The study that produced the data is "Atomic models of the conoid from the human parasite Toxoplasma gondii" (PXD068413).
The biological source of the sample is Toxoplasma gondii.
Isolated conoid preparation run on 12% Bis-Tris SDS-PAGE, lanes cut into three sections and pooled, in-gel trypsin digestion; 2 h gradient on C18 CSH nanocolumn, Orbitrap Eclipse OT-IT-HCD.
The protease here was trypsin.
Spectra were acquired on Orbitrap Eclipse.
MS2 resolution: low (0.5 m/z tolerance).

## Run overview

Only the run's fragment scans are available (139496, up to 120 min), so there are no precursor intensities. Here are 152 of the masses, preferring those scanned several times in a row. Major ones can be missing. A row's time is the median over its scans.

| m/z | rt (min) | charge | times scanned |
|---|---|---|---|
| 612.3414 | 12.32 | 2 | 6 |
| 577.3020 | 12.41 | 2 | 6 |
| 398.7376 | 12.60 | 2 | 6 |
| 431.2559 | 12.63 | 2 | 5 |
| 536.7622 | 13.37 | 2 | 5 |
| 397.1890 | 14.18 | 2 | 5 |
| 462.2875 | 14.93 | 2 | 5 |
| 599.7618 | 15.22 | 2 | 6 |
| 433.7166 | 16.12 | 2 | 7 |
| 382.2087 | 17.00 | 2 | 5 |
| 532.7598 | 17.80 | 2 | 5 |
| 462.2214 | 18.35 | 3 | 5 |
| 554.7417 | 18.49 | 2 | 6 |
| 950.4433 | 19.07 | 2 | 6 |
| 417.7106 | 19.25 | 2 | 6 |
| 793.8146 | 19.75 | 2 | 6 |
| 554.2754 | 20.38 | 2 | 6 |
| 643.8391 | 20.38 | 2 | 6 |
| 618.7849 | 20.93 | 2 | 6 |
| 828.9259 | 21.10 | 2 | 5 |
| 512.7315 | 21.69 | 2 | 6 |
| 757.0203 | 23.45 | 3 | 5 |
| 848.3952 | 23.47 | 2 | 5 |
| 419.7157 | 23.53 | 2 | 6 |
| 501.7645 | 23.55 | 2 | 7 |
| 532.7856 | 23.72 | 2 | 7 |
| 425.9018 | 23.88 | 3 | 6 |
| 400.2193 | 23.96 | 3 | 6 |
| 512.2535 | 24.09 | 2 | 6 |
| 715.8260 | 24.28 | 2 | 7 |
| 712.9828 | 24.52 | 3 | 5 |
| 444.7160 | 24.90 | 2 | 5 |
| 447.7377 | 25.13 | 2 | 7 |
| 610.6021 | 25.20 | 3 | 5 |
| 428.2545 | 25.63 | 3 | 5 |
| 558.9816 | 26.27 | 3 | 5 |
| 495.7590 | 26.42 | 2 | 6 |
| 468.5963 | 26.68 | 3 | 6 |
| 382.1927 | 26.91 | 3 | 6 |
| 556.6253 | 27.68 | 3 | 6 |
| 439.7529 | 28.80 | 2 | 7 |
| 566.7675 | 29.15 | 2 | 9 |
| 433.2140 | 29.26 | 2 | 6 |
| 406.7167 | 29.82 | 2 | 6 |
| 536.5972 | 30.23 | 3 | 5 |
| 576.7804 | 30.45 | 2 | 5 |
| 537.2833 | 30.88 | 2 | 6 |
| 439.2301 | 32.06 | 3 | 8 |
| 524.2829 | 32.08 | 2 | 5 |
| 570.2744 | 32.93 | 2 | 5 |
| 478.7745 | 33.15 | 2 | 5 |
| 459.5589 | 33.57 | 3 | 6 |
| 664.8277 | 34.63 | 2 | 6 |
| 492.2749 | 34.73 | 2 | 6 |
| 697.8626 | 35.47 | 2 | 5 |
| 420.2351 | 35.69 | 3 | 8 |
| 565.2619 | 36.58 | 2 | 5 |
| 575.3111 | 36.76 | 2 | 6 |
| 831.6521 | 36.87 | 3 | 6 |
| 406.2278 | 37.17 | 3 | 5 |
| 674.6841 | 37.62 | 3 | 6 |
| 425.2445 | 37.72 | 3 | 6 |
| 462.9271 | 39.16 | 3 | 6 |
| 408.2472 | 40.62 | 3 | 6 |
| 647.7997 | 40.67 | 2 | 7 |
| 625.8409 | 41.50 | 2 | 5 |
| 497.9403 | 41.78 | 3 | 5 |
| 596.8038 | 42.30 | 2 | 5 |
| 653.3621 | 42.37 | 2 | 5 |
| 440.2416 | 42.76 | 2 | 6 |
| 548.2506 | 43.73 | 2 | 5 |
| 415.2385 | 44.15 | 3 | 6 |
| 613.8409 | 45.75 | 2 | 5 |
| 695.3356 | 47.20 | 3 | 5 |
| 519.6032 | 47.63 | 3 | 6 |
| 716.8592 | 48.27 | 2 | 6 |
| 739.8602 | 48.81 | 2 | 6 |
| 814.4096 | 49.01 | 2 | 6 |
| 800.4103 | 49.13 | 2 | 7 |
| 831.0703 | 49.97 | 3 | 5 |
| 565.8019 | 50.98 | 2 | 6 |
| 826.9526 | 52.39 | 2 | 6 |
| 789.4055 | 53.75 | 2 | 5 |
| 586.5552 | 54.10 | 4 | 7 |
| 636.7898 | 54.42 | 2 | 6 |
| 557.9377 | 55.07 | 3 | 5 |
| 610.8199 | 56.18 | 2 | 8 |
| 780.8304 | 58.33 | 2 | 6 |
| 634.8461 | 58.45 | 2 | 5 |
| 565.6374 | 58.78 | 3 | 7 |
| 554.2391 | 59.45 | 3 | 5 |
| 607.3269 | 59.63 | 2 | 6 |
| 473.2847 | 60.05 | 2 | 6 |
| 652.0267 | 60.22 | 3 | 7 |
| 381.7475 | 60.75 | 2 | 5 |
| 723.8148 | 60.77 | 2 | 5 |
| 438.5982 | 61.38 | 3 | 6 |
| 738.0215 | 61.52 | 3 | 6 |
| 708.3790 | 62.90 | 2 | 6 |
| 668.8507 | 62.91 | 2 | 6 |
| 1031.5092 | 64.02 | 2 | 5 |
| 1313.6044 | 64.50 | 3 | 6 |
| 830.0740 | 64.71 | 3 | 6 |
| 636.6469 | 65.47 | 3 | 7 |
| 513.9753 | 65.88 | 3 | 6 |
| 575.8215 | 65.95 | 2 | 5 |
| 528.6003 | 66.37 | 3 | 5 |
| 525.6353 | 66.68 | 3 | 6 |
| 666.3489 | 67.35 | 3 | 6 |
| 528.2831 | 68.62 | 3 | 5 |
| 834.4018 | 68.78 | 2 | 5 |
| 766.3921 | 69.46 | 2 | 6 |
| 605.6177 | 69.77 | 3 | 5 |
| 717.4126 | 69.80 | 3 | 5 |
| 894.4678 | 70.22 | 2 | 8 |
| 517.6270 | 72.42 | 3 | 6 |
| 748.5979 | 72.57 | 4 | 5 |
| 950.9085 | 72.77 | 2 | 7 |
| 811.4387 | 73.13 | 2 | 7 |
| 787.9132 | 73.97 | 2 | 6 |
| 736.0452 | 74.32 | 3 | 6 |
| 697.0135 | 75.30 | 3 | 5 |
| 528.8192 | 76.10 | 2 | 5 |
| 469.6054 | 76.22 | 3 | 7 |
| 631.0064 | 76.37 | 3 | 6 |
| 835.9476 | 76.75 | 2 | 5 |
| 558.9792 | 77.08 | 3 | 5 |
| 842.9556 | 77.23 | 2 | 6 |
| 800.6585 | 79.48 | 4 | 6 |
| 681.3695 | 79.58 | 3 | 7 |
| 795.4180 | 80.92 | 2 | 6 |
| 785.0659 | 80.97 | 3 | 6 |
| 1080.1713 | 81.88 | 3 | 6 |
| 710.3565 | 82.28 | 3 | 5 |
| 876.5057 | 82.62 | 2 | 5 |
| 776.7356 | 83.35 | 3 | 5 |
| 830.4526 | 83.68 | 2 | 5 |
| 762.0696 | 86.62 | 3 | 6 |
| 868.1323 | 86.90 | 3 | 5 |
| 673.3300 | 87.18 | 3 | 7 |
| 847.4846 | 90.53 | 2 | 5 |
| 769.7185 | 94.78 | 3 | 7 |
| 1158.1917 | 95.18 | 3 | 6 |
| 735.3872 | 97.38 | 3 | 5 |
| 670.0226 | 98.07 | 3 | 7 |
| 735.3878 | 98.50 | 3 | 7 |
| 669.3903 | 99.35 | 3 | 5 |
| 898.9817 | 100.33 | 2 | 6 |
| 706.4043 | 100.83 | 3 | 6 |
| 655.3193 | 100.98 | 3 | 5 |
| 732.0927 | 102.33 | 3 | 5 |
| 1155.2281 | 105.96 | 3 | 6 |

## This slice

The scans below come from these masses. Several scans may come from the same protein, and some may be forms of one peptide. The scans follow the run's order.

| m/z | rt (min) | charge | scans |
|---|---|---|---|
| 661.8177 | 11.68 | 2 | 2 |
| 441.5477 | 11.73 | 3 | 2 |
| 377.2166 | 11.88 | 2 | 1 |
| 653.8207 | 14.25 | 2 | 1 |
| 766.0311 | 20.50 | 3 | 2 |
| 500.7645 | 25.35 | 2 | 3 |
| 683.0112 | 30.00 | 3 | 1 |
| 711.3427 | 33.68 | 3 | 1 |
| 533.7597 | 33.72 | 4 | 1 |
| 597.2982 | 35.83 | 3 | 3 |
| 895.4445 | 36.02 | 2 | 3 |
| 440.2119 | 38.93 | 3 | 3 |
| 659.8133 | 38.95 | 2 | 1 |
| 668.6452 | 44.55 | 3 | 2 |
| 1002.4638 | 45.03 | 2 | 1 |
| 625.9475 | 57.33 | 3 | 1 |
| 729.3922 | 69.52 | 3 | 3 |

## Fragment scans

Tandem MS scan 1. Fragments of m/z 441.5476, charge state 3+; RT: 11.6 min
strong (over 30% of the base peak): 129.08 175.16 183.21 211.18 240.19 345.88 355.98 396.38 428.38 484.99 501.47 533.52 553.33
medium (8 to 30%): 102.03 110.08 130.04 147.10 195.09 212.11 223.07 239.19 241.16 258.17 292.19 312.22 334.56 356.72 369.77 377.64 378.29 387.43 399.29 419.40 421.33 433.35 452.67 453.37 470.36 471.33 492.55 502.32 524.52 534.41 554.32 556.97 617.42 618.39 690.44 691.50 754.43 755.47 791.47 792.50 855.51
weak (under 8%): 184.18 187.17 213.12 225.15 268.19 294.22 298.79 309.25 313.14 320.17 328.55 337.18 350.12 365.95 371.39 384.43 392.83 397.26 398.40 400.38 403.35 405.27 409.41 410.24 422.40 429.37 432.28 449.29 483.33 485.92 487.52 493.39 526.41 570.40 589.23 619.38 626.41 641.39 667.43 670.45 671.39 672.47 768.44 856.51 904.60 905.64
Likeliest peptide: EQPLTHM(ox)ASHR, 99%
Source protein: Acyltransferase domain-containing protein (TGME49_240860, A0A125YWP9)
Peak annotations: 533.52 -> y9^2, 428.38 -> y7^2, 240.19 -> b2-H2O, 355.98 -> y9^3, 175.16 -> y1, 484.99 -> y8^2, 470.36 -> y4, 377.64 -> y6^2, 617.42 -> y5, 110.08 -> immonium H, 312.22 -> y2, 102.03 -> a1, 855.51 -> y7, 399.29 -> y3, 754.43 -> y6, 258.17 -> b2, 618.39 -> y5+i, 755.47 -> y6+i, 471.33 -> y4+i, 856.51 -> y7+i, 337.18 -> b3-H2O, 309.25 -> y5^2, 400.38 -> y3+i

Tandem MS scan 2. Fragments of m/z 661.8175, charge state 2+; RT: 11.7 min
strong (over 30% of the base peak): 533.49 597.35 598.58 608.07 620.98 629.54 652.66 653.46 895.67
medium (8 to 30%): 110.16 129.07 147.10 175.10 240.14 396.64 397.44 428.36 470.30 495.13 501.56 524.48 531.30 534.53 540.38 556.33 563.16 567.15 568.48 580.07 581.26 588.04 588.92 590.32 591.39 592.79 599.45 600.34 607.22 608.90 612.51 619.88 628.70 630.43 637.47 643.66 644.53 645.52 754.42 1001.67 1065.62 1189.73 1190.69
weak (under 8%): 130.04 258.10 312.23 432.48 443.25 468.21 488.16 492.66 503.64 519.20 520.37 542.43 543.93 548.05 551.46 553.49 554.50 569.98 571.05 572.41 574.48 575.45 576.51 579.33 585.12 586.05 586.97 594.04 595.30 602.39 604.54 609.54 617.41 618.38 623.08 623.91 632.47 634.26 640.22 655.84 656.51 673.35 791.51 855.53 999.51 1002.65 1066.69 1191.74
The same neutral mass as scan 1, in a different charge state and at about the same time. The peaks in common include scan 1's y1, y2, y4, y5, y6, y7, y7^2 and y9^2.
Likeliest peptide: EQPLTHM(ox)ASHR, 99%
Source protein: Acyltransferase domain-containing protein (TGME49_240860, A0A125YWP9)
Peak annotations: 533.49 -> y9^2, 597.35 -> y10^2, 652.66 -> precursor-H2O^2, 1065.62 -> y9, 600.34 -> y5-NH3, 175.10 -> y1, 754.42 -> y6, 240.14 -> b2-H2O, 428.36 -> y7^2, 470.30 -> y4, 110.16 -> immonium H, 258.10 -> b2, 1066.69 -> y9+i, 312.23 -> y2, 855.53 -> y7, 468.21 -> b4, 617.41 -> y5

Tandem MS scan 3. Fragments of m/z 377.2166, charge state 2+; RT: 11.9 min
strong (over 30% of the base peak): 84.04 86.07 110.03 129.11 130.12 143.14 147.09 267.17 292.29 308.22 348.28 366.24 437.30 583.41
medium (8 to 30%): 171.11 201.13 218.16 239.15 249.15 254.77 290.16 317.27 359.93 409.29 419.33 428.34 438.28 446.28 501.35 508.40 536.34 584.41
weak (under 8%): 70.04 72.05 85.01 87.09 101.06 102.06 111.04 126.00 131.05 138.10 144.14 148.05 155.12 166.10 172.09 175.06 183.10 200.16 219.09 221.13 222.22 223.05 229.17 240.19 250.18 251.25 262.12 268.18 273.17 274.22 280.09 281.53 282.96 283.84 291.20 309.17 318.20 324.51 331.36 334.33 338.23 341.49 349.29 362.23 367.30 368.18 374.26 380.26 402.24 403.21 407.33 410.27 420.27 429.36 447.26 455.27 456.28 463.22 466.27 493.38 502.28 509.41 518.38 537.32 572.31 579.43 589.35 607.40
Likeliest peptide: GLHEVAK, 99%
Source protein: 40S ribosomal protein S12 (RPS12, A0A125YN63)
Peak annotations: 143.14 -> a2, 110.03 -> immonium H, 292.29 -> y5^2, 129.11 -> y1-H2O, 437.30 -> b4, 147.09 -> y1, 86.07 -> immonium L/I, 583.41 -> y5, 308.22 -> b3, 218.16 -> y2, 290.16 -> b3-H2O, 446.28 -> y4, 438.28 -> b4+i, 317.27 -> y3, 536.34 -> b5, 428.34 -> y4-H2O, 409.29 -> a4, 584.41 -> y5+i, 201.13 -> y2-NH3, 419.33 -> b4-H2O, 171.11 -> b2, 447.26 -> y4+i, 72.05 -> immonium V, 200.16 -> y2-H2O, 607.40 -> b6, 537.32 -> b5+i, 589.35 -> b6-H2O

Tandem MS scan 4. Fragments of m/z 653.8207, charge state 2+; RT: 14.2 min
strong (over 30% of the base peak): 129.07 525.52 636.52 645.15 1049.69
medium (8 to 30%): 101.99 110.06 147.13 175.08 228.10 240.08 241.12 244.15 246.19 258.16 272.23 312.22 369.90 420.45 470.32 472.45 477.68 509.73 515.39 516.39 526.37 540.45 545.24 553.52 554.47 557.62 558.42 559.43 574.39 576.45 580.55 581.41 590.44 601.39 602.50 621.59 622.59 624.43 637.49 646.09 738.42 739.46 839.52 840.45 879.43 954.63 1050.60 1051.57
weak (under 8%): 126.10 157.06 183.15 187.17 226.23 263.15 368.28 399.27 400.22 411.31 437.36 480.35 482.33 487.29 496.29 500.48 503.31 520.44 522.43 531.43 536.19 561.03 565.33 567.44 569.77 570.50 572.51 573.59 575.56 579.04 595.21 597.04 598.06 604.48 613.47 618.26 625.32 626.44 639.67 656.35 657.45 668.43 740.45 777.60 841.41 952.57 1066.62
Relative to scan 2, this peptide measures about 15.99 Da lighter. Shared peaks include that scan's b2, y1, y2 and y4. Moved by the same mass, divided by the ion's charge: scan 2's y5 to 601.39, y6 to 738.42, y7 to 839.52, y7^2 to 420.45, y9 to 1049.69.
Likeliest peptide: EQPLTHMASHR, 99%
Source protein: Acyltransferase domain-containing protein (TGME49_240860, A0A125YWP9)
Peak annotations: 525.52 -> y9^2, 645.15 -> precursor-H2O^2, 1049.69 -> y9, 738.42 -> y6, 839.52 -> y7, 601.39 -> y5, 175.08 -> y1, 470.32 -> y4, 369.90 -> y6^2, 420.45 -> y7^2, 840.45 -> y7+i, 258.16 -> b2, 241.12 -> b2-NH3, 739.46 -> y6+i, 110.06 -> immonium H, 240.08 -> b2-H2O, 312.22 -> y2, 399.27 -> y3, 952.57 -> y8

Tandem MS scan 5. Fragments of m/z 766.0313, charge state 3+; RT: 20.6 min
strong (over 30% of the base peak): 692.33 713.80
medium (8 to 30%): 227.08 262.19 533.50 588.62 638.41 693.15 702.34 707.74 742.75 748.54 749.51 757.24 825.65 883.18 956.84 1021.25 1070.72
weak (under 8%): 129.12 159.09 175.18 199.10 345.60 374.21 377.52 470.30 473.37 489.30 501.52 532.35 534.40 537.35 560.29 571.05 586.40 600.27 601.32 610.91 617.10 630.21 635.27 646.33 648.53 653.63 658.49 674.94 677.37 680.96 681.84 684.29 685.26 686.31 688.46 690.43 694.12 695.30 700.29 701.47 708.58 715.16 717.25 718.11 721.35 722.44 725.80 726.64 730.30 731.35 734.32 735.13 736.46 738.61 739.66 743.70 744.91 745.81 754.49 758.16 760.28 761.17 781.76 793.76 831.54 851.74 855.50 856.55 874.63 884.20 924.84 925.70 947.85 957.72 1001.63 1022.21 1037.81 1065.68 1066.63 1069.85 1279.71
Relative to scan 1, the neutral mass is about 973.45 Da heavier. The peaks in common include scan 1's y1, y4, y6, y7 and y9^2.
Likeliest peptide: ASPEFDAQKEQPLTHM(ox)ASHR, 99%
Source protein: Acyltransferase domain-containing protein (TGME49_240860, A0A125YWP9)
Peak annotations: 713.80 -> y18^3, 956.84 -> y16^2, 883.18 -> y15^2, 638.41 -> y16^3, 742.75 -> y19^3, 825.65 -> y14^2, 1021.25 -> y17^2, 702.34 -> b19-H2O^3 or b19-NH3^3, 533.50 -> y9^2, 175.18 -> y1, 855.50 -> y7, 754.49 -> y6, 1065.68 -> y9, 159.09 -> b2, 1066.63 -> y9+i, 470.30 -> y4, 856.55 -> y7+i, 532.35 -> b5

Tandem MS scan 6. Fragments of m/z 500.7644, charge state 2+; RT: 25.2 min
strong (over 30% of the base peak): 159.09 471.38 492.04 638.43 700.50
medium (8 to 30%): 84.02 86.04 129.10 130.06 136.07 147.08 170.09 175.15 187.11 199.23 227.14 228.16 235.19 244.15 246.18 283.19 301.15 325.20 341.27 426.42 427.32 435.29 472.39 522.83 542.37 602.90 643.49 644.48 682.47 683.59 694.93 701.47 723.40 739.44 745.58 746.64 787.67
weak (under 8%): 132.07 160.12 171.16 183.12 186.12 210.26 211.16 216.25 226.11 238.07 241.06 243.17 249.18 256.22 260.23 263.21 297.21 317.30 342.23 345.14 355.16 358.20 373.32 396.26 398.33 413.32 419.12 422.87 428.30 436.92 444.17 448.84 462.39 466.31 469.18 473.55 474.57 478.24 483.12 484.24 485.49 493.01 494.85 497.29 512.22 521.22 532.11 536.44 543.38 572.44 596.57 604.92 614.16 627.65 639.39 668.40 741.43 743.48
Likeliest peptide: GGWGTAPGAVK, 99%
Source protein: Acyltransferase domain-containing protein (TGME49_240860, A0A125YWP9)
Peak annotations: 159.09 -> immonium W, 700.50 -> y8, 471.38 -> y5, 492.04 -> precursor-H2O^2, 701.47 -> y8+i, 542.37 -> y6, 643.49 -> y7, 682.47 -> y8-H2O, 147.08 -> y1, 129.10 -> y1-H2O, 472.39 -> y5+i, 301.15 -> b3, 283.19 -> b3-H2O, 644.48 -> y7+i, 246.18 -> y2, 683.59 -> y8-H2O+i, 358.20 -> b4, 543.38 -> y6+i, 512.22 -> b6-H2O, 317.30 -> y3

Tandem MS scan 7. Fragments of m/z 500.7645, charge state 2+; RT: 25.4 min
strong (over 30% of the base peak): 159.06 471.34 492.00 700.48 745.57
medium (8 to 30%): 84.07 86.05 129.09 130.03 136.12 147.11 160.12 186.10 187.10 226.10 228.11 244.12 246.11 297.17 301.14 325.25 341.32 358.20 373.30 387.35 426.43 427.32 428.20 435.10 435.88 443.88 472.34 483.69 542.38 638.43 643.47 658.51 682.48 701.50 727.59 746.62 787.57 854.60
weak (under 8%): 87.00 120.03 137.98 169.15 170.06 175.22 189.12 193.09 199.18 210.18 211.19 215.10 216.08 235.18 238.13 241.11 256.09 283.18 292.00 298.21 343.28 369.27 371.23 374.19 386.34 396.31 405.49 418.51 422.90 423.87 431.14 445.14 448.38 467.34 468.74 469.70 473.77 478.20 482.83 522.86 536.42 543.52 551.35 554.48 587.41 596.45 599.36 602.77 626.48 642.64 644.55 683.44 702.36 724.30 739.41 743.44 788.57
Same precursor as scan 6 and at about the same time. Recurring here: scan 6's b3, b4, y1, y2, y5, y6, y7 and y8.
Likeliest peptide: GGWGTAPGAVK, 99%
Source protein: Acyltransferase domain-containing protein (TGME49_240860, A0A125YWP9)
Peak annotations: 159.06 -> immonium W, 471.34 -> y5, 700.48 -> y8, 492.00 -> precursor-H2O^2, 228.11 -> y2-H2O, 643.47 -> y7, 129.09 -> y1-H2O, 701.50 -> y8+i, 147.11 -> y1, 542.38 -> y6, 301.14 -> b3, 358.20 -> b4, 854.60 -> b10, 443.88 -> y9^2, 246.11 -> y2, 283.18 -> b3-H2O, 543.52 -> y6+i, 599.36 -> a7, 644.55 -> y7+i

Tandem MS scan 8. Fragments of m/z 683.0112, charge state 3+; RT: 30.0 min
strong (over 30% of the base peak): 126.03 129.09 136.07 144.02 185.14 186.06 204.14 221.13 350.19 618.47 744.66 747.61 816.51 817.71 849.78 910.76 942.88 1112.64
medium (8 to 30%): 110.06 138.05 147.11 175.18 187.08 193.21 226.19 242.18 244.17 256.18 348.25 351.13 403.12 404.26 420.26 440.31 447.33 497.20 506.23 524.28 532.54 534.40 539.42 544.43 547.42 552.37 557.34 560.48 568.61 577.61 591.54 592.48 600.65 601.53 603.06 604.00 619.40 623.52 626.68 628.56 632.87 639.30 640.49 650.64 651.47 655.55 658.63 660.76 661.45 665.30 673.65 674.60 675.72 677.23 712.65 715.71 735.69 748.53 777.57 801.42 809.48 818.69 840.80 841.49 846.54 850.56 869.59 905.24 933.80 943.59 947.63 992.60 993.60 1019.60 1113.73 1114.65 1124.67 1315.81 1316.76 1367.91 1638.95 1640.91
Likeliest peptide: YGEPIHAQGM(ox)TVETLKEK, 99%
Source protein: Acyltransferase domain-containing protein (TGME49_240860, A0A125YWP9)
Peak annotations: 849.78 -> y15^2, 136.07 -> immonium Y, 942.88 -> y17^2, 221.13 -> b2, 747.61 -> y6, 129.09 -> y1-H2O, 744.66 -> y13^2, 618.47 -> y5, 350.19 -> b3, 677.23 -> precursor-H2O^3, 592.48 -> b11-H2O^2, 846.54 -> y7, 748.53 -> y6+i, 404.26 -> y3, 147.11 -> y1, 715.71 -> b13^2, 947.63 -> y8, 801.42 -> y14^2, 193.21 -> a2, 447.33 -> b4, 560.48 -> b5, 110.06 -> immonium H

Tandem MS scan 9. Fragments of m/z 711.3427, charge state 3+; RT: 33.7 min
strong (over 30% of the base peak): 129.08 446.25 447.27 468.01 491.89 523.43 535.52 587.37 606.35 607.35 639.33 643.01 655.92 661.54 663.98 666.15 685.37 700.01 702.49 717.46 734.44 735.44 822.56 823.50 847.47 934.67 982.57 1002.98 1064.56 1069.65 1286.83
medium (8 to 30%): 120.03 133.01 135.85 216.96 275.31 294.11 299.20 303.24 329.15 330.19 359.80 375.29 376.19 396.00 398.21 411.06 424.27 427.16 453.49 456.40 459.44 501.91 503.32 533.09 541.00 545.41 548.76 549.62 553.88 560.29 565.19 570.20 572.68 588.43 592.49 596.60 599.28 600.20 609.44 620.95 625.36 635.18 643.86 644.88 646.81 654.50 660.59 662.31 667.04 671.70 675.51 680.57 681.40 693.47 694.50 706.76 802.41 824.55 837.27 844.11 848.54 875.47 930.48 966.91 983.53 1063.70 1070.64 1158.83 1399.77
Likeliest peptide: KAQVC(cam)FLSESC(cam)SEPAYKK, 99%
Source protein: 40S ribosomal protein S12 (RPS12, A0A125YN63)
Peak annotations: 606.35 -> y5, 734.44 -> b6, 700.01 -> y12^2, 822.56 -> y7, 607.35 -> y5+i, 129.08 -> y1-H2O, 735.44 -> y6, 535.52 -> y9^2, 982.57 -> y8, 1069.65 -> y9, 587.37 -> b5, 655.92 -> b11^2, 523.43 -> b9-H2O^2, 847.47 -> b7, 468.01 -> b8^2, 491.89 -> y8^2, 934.67 -> b8, 646.81 -> b11-H2O^2, 1070.64 -> y9+i, 966.91 -> y16^2, 120.03 -> immonium F, 275.31 -> y2, 848.54 -> b7+i, 1063.70 -> b9, 983.53 -> y8+i, 424.27 -> b7^2

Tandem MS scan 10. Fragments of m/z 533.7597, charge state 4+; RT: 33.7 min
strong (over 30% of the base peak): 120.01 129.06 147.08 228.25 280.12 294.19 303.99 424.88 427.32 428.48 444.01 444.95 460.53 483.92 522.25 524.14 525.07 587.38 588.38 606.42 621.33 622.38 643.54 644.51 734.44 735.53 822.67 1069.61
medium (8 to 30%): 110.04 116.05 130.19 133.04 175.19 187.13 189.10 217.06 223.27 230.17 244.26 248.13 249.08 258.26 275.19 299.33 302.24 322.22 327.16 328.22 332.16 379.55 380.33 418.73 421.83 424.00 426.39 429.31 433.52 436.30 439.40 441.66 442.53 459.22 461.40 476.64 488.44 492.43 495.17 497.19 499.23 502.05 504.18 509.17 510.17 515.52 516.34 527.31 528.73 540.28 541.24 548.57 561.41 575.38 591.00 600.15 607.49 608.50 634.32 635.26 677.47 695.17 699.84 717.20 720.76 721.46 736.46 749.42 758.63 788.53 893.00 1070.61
The same neutral mass as scan 9, in a different charge state and at about the same time. Recurring here: scan 9's b5, b6, y2, y5, y7 and y9.
Likeliest peptide: KAQVC(cam)FLSESC(cam)SEPAYKK, 99%
Source protein: 40S ribosomal protein S12 (RPS12, A0A125YN63)
Peak annotations: 734.44 -> b6, 643.54 -> y11^2, 120.01 -> immonium F, 606.42 -> y5, 587.38 -> b5, 1069.61 -> y9, 427.32 -> b4, 303.99 -> y5^2, 822.67 -> y7, 147.08 -> y1, 588.38 -> b5+i, 294.19 -> b5^2, 1070.61 -> y9+i, 600.15 -> y10^2, 607.49 -> y5+i, 275.19 -> y2, 258.26 -> y2-NH3

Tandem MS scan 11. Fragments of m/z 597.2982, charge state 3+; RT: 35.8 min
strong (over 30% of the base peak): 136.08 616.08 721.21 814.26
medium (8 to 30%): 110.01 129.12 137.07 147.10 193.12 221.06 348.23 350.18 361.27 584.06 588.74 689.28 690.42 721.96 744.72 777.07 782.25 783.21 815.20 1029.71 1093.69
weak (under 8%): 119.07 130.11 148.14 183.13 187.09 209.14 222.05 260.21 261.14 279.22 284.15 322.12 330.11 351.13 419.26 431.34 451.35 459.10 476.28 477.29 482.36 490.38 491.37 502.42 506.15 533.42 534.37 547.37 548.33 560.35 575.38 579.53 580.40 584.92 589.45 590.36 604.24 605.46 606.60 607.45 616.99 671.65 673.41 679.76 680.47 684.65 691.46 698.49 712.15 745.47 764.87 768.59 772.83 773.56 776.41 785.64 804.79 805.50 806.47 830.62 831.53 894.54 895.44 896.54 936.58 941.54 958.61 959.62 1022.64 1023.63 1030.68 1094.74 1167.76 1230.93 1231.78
Relative to scan 8, this peptide measures about 257.14 Da lighter. The peaks in common include scan 8's b2, b3, b5 and y1. Moved by the same mass, divided by the ion's charge: scan 8's y5 to 361.27 (y3 here), y6 to 490.38 (y4 here), y7 to 589.45 (y5 here), y8 to 690.42 (y6 here), y13^2 to 616.08 (y11^2 here).
Likeliest peptide: YGEPIHAQGM(ox)TVETLK, 99%
Source protein: Acyltransferase domain-containing protein (TGME49_240860, A0A125YWP9)
Peak annotations: 136.08 -> immonium Y, 721.21 -> y13^2, 814.26 -> y15^2, 616.08 -> y11^2, 221.06 -> b2, 147.10 -> y1, 350.18 -> b3, 193.12 -> a2, 1093.69 -> y10, 129.12 -> y1-H2O, 690.42 -> y6, 110.01 -> immonium H, 361.27 -> y3, 260.21 -> y2, 490.38 -> y4, 894.54 -> y8, 547.37 -> y10^2, 1094.74 -> y10+i, 691.46 -> y6+i, 1022.64 -> y9, 322.12 -> a3, 895.44 -> y8+i, 589.45 -> y5, 351.13 -> b3+i, 491.37 -> y4+i, 673.41 -> y6-NH3, 560.35 -> b5

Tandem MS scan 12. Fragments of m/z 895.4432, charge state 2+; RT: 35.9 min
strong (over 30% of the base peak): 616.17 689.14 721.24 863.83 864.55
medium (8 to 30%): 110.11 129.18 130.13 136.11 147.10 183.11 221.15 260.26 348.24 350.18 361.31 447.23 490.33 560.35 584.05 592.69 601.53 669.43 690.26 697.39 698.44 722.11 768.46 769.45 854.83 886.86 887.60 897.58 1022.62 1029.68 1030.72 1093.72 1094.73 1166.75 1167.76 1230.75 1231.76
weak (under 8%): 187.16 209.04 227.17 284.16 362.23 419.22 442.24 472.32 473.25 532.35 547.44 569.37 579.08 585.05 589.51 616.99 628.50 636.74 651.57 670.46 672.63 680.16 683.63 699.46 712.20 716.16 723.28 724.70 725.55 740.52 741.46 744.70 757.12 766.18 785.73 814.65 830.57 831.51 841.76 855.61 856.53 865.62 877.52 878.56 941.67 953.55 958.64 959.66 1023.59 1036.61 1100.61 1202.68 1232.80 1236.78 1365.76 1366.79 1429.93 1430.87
The same neutral mass as scan 11, in a different charge state and at about the same time. Shared peaks include scan 11's y3, y4, y5, y9, y10, y10^2, y11^2 and y13^2.
Likeliest peptide: YGEPIHAQGM(ox)TVETLK, 99%
Source protein: Acyltransferase domain-containing protein (TGME49_240860, A0A125YWP9)
Peak annotations: 721.24 -> y13^2, 616.17 -> y11^2, 697.39 -> b6, 490.33 -> y4, 147.10 -> y1, 1093.72 -> y10, 768.46 -> b7, 361.31 -> y3, 350.18 -> b3, 669.43 -> a6, 260.26 -> y2, 1230.75 -> y11, 698.44 -> b6+i, 129.18 -> y1-H2O, 560.35 -> b5, 601.53 -> b11^2, 221.15 -> b2, 110.11 -> immonium H, 769.45 -> b7+i, 447.23 -> b4, 1022.62 -> y9, 532.35 -> a5, 419.22 -> a4, 953.55 -> b9, 740.52 -> a7, 1023.59 -> y9+i, 472.32 -> y4-H2O, 589.51 -> y5, 878.56 -> b8-H2O, 877.52 -> y8-NH3, 362.23 -> y3+i, 547.44 -> y10^2, 1100.61 -> b10

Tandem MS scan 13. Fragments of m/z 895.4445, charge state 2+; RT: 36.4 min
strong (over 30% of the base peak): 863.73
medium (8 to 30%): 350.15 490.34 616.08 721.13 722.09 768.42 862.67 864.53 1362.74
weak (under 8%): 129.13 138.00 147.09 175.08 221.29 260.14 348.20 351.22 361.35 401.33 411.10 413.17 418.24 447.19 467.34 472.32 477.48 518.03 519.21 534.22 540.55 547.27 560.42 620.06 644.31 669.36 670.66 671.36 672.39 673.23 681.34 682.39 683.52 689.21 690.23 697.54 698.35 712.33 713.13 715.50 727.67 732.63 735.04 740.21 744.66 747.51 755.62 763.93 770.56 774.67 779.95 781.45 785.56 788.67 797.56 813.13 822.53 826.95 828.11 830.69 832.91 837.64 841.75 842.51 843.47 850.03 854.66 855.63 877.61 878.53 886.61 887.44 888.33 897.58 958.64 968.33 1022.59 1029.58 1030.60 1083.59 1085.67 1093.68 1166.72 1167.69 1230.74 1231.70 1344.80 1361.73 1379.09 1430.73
Same neutral mass as scan 11, at another charge. The peaks in common include that scan's y1, y2, y3, y4, y9, y10, y11^2 and y13^2.
Likeliest peptide: YGEPIHAQGM(ox)TVETLK, 99%
Source protein: Acyltransferase domain-containing protein (TGME49_240860, A0A125YWP9)
Peak annotations: 721.13 -> y13^2, 616.08 -> y11^2, 490.34 -> y4, 350.15 -> b3, 768.42 -> b7, 560.42 -> b5, 1093.68 -> y10, 147.09 -> y1, 361.35 -> y3, 1230.74 -> y11, 129.13 -> y1-H2O, 260.14 -> y2, 669.36 -> a6, 1231.70 -> y11+i, 837.64 -> y7, 447.19 -> b4, 1022.59 -> y9, 1083.59 -> b10-NH3, 351.22 -> b3+i, 472.32 -> y4-H2O

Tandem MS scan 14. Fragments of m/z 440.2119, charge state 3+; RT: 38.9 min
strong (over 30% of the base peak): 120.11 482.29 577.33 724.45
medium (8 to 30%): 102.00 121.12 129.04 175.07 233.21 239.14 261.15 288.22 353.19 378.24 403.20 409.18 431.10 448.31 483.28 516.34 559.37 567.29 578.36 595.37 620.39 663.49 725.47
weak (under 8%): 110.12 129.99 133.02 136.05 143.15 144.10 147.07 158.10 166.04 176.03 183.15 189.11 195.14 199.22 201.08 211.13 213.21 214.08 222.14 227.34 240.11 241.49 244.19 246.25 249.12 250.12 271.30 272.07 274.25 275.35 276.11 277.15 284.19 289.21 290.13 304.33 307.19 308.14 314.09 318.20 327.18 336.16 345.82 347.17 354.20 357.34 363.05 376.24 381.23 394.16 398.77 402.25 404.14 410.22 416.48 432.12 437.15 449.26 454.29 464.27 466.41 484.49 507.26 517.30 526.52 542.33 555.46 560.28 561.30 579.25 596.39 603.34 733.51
Likeliest peptide: THNEIFEC(cam)LR, 99%
Source protein: Acyltransferase domain-containing protein (TGME49_240860, A0A125YWP9)
Peak annotations: 120.11 -> immonium F, 482.29 -> b4, 724.45 -> y5, 577.33 -> y4, 239.14 -> b2, 448.31 -> y3, 175.07 -> y1, 578.36 -> y4+i, 725.47 -> y5+i, 353.19 -> b3, 483.28 -> b4+i, 595.37 -> b5, 288.22 -> y2, 516.34 -> b8^2, 559.37 -> y4-H2O, 449.26 -> y3+i, 110.12 -> immonium H, 354.20 -> b3+i, 211.13 -> a2, 596.39 -> b5+i

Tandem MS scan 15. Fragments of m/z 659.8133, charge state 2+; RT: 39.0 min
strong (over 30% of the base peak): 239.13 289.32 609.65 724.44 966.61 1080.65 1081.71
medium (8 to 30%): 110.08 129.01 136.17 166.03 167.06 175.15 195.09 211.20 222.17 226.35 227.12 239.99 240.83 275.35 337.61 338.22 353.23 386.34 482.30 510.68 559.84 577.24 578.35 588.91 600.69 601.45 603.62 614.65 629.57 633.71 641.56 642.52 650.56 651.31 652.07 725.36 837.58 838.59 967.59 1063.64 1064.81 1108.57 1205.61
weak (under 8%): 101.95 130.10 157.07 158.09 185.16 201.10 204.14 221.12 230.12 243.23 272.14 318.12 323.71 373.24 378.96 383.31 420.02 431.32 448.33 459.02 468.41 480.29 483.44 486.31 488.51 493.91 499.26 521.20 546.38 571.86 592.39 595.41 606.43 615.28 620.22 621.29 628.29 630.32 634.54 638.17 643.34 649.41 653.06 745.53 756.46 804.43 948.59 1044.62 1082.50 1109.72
Same neutral mass as scan 14, in a different charge state and at about the same time. The peaks in common include that scan's b2, b3, b4, b5, y1, y3, y4 and y5.
Likeliest peptide: THNEIFEC(cam)LR, 99%
Source protein: Acyltransferase domain-containing protein (TGME49_240860, A0A125YWP9)
Peak annotations: 1080.65 -> y8, 239.13 -> b2, 1081.71 -> y8+i, 609.65 -> y9^2, 724.44 -> y5, 966.61 -> y7, 837.58 -> y6, 482.30 -> b4, 577.24 -> y4, 110.08 -> immonium H, 175.15 -> y1, 967.59 -> y7+i, 211.20 -> a2, 353.23 -> b3, 725.36 -> y5+i, 838.59 -> y6+i, 1063.64 -> y8-NH3, 483.44 -> b4+i, 595.41 -> b5, 448.33 -> y3, 948.59 -> y7-H2O, 431.32 -> y3-NH3, 158.09 -> y1-NH3, 221.12 -> b2-H2O

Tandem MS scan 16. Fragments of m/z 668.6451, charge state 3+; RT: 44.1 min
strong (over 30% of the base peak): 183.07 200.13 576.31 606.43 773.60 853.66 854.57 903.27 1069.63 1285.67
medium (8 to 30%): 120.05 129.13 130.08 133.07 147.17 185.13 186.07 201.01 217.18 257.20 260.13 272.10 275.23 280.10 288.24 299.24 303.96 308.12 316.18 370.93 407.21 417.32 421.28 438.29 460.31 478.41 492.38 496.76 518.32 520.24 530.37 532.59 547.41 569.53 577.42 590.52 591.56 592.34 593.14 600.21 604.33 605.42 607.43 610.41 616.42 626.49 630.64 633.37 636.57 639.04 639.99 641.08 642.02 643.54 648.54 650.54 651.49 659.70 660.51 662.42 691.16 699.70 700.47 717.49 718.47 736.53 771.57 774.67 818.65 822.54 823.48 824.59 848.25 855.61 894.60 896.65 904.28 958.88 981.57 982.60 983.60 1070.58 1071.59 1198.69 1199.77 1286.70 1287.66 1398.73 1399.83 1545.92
Compared with scan 9, the neutral mass is about 128.09 Da lighter. Shared peaks include scan 9's y2, y5, y7, y8 and y9. Shifted by that mass, divided by the ion's charge: that scan's y16^2 to 903.27 (y15^2 here).
Likeliest peptide: AQVC(cam)FLSESC(cam)SEPAYKK, 99%
Source protein: 40S ribosomal protein S12 (RPS12, A0A125YN63)
Peak annotations: 200.13 -> b2, 853.66 -> y14^2, 903.27 -> y15^2, 606.43 -> y5, 1285.67 -> y11, 183.07 -> b2-NH3, 773.60 -> y13^2, 1069.63 -> y9, 643.54 -> y11^2, 822.54 -> y7, 607.43 -> y5+i, 1286.70 -> y11+i, 275.23 -> y2, 982.60 -> y8, 147.17 -> y1, 1198.69 -> y10, 299.24 -> b3, 421.28 -> y3-NH3, 1398.73 -> y12 or b12, 983.60 -> y8+i, 303.96 -> y5^2 or b5^2, 600.21 -> y10^2, 717.49 -> y6-H2O, 1070.58 -> y9+i, 438.29 -> y3, 626.49 -> b11-H2O^2, 1199.77 -> y10+i, 120.05 -> immonium F, 1545.92 -> y13

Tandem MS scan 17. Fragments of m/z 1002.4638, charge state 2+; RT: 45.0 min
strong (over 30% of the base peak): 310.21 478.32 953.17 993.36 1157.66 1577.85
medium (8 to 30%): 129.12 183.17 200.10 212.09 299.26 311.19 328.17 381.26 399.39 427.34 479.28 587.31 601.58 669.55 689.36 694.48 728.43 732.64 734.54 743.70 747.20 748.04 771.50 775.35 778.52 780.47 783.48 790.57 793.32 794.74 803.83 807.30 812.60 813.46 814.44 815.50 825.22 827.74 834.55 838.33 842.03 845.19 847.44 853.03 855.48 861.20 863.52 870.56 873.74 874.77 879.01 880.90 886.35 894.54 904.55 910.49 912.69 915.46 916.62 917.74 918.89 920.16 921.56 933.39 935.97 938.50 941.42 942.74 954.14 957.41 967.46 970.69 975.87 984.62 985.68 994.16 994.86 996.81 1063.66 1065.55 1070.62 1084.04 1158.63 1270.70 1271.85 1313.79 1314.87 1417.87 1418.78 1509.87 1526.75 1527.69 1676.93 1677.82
Against scan 9, this peptide measures about 128.09 Da lighter. Shared peaks include that scan's b5, b6, b7 and b9. Shifted by that mass: scan 9's y5 to 478.32 (y4 here), y7 to 694.48 (y6 here), y9 to 941.42 (y8 here).
Likeliest peptide: KAQVC(cam)FLSESC(cam)SEPAYK, 99%
Source protein: 40S ribosomal protein S12 (RPS12, A0A125YN63)
Peak annotations: 478.32 -> y4, 1157.66 -> y10, 1577.85 -> y13, 310.21 -> y2, 993.36 -> precursor-H2O^2, 941.42 -> y8, 1526.75 -> b13, 1676.93 -> y14 or b15-H2O, 328.17 -> b3, 1070.62 -> y9, 734.54 -> b6, 479.28 -> y4+i, 847.44 -> b7, 1270.70 -> y11, 1063.66 -> b9, 427.34 -> b4, 938.50 -> y16^2, 1158.63 -> y10+i, 1527.69 -> b13+i, 200.10 -> b2, 381.26 -> y3, 694.48 -> y6, 183.17 -> b2-NH3, 1418.78 -> y12+i, 399.39 -> a4, 1271.85 -> y11+i, 587.31 -> b5, 1417.87 -> y12

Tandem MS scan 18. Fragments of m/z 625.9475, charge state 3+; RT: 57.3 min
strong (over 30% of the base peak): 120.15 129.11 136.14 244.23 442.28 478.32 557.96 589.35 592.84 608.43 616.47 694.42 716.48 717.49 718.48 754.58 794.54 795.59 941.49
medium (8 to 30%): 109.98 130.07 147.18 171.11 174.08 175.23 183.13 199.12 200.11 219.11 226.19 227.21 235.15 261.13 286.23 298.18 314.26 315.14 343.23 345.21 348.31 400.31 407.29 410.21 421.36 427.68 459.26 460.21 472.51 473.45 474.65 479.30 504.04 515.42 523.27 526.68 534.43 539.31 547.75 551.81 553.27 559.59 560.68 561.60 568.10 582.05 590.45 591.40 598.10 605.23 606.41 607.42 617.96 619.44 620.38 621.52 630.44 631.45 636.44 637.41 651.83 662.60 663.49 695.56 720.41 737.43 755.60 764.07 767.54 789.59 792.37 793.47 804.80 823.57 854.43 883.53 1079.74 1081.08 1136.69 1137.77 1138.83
Relative to scan 17, the neutral mass is about 128.09 Da lighter. The peaks in common include that scan's y4, y6 and y8. Shifted by that mass: scan 17's b5 to 459.26 (b4 here).
Likeliest peptide: AQVC(cam)FLSESC(cam)SEPAYK, 99%
Source protein: 40S ribosomal protein S12 (RPS12, A0A125YN63)
Peak annotations: 442.28 -> b4-NH3, 478.32 -> y4, 136.14 -> immonium Y, 589.35 -> b5-NH3 or y5-H2O, 129.11 -> y1-H2O, 120.15 -> immonium F, 941.49 -> y8, 694.42 -> y6, 789.59 -> y13^2, 479.30 -> y4+i, 147.18 -> y1, 854.43 -> y7, 183.13 -> b2-NH3, 695.56 -> y6+i, 459.26 -> b4

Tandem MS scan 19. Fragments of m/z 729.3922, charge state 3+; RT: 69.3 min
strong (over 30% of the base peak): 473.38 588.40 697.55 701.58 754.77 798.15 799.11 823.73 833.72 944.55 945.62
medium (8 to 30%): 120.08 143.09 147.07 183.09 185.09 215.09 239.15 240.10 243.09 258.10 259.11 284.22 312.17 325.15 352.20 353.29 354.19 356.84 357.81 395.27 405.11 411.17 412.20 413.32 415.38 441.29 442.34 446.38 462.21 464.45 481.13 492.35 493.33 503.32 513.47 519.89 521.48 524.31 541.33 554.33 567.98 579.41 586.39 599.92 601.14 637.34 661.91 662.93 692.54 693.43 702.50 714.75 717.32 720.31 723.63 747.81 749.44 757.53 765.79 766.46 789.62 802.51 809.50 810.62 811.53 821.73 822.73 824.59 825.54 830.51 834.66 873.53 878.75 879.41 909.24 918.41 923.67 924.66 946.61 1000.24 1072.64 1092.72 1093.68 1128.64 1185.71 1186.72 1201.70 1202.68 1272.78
Likeliest peptide: LAVEQPDVEIFPVGIHGTHK, 99%
Source protein: Acyltransferase domain-containing protein (TGME49_240860, A0A125YWP9)
Peak annotations: 945.62 -> y9, 823.73 -> y15^2, 473.38 -> y9^2, 1092.72 -> y10, 946.61 -> y9+i, 284.22 -> y2 or b3, 692.54 -> y6, 413.32 -> b4, 442.34 -> y4, 830.51 -> y8-H2O, 395.27 -> b4-H2O, 1093.68 -> y10+i, 749.44 -> y7, 723.63 -> precursor-H2O^3, 541.33 -> b5, 147.07 -> y1, 120.08 -> immonium F, 524.31 -> b5-NH3, 579.41 -> y5, 693.43 -> y6+i

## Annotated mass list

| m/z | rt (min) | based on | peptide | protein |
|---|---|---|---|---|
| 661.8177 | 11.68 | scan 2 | EQPLTHM(ox)ASHR | Acyltransferase domain-containing protein (A0A125YWP9) |
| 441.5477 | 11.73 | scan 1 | EQPLTHM(ox)ASHR | Acyltransferase domain-containing protein (A0A125YWP9) |
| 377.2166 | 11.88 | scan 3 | GLHEVAK | RPS12 |
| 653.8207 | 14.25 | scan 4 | EQPLTHMASHR | Acyltransferase domain-containing protein (A0A125YWP9) |
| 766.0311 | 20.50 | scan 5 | ASPEFDAQKEQPLTHM(ox)ASHR | Acyltransferase domain-containing protein (A0A125YWP9) |
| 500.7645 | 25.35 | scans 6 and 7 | GGWGTAPGAVK | Acyltransferase domain-containing protein (A0A125YWP9) |
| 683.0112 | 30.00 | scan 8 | YGEPIHAQGM(ox)TVETLKEK | Acyltransferase domain-containing protein (A0A125YWP9) |
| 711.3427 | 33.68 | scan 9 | KAQVC(cam)FLSESC(cam)SEPAYKK | RPS12 |
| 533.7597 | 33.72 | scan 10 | KAQVC(cam)FLSESC(cam)SEPAYKK | RPS12 |
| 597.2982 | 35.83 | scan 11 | YGEPIHAQGM(ox)TVETLK | Acyltransferase domain-containing protein (A0A125YWP9) |
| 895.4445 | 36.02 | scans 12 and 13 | YGEPIHAQGM(ox)TVETLK | Acyltransferase domain-containing protein (A0A125YWP9) |
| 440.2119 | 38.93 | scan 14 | THNEIFEC(cam)LR | Acyltransferase domain-containing protein (A0A125YWP9) |
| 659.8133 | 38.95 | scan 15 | THNEIFEC(cam)LR | Acyltransferase domain-containing protein (A0A125YWP9) |
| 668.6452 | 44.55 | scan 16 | AQVC(cam)FLSESC(cam)SEPAYKK | RPS12 |
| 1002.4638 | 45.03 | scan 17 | KAQVC(cam)FLSESC(cam)SEPAYK | RPS12 |
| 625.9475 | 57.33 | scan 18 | AQVC(cam)FLSESC(cam)SEPAYK | RPS12 |
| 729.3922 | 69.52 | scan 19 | LAVEQPDVEIFPVGIHGTHK | Acyltransferase domain-containing protein (A0A125YWP9) |

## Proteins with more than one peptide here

- Scans 1, 2, 4, 5, 6, 7, 8, 11, 12, 13, 14, 15 and 19: 7 peptides of Acyltransferase domain-containing protein (TGME49_240860, A0A125YWP9). These scans cover residues 143-153, 193-212 and 230-277 of its 281 residues.
- Scans 3, 9, 10, 16, 17 and 18: 5 peptides of 40S ribosomal protein S12 (RPS12, A0A125YN63). These scans cover residues 44-50 and 56-73 of its 142 residues.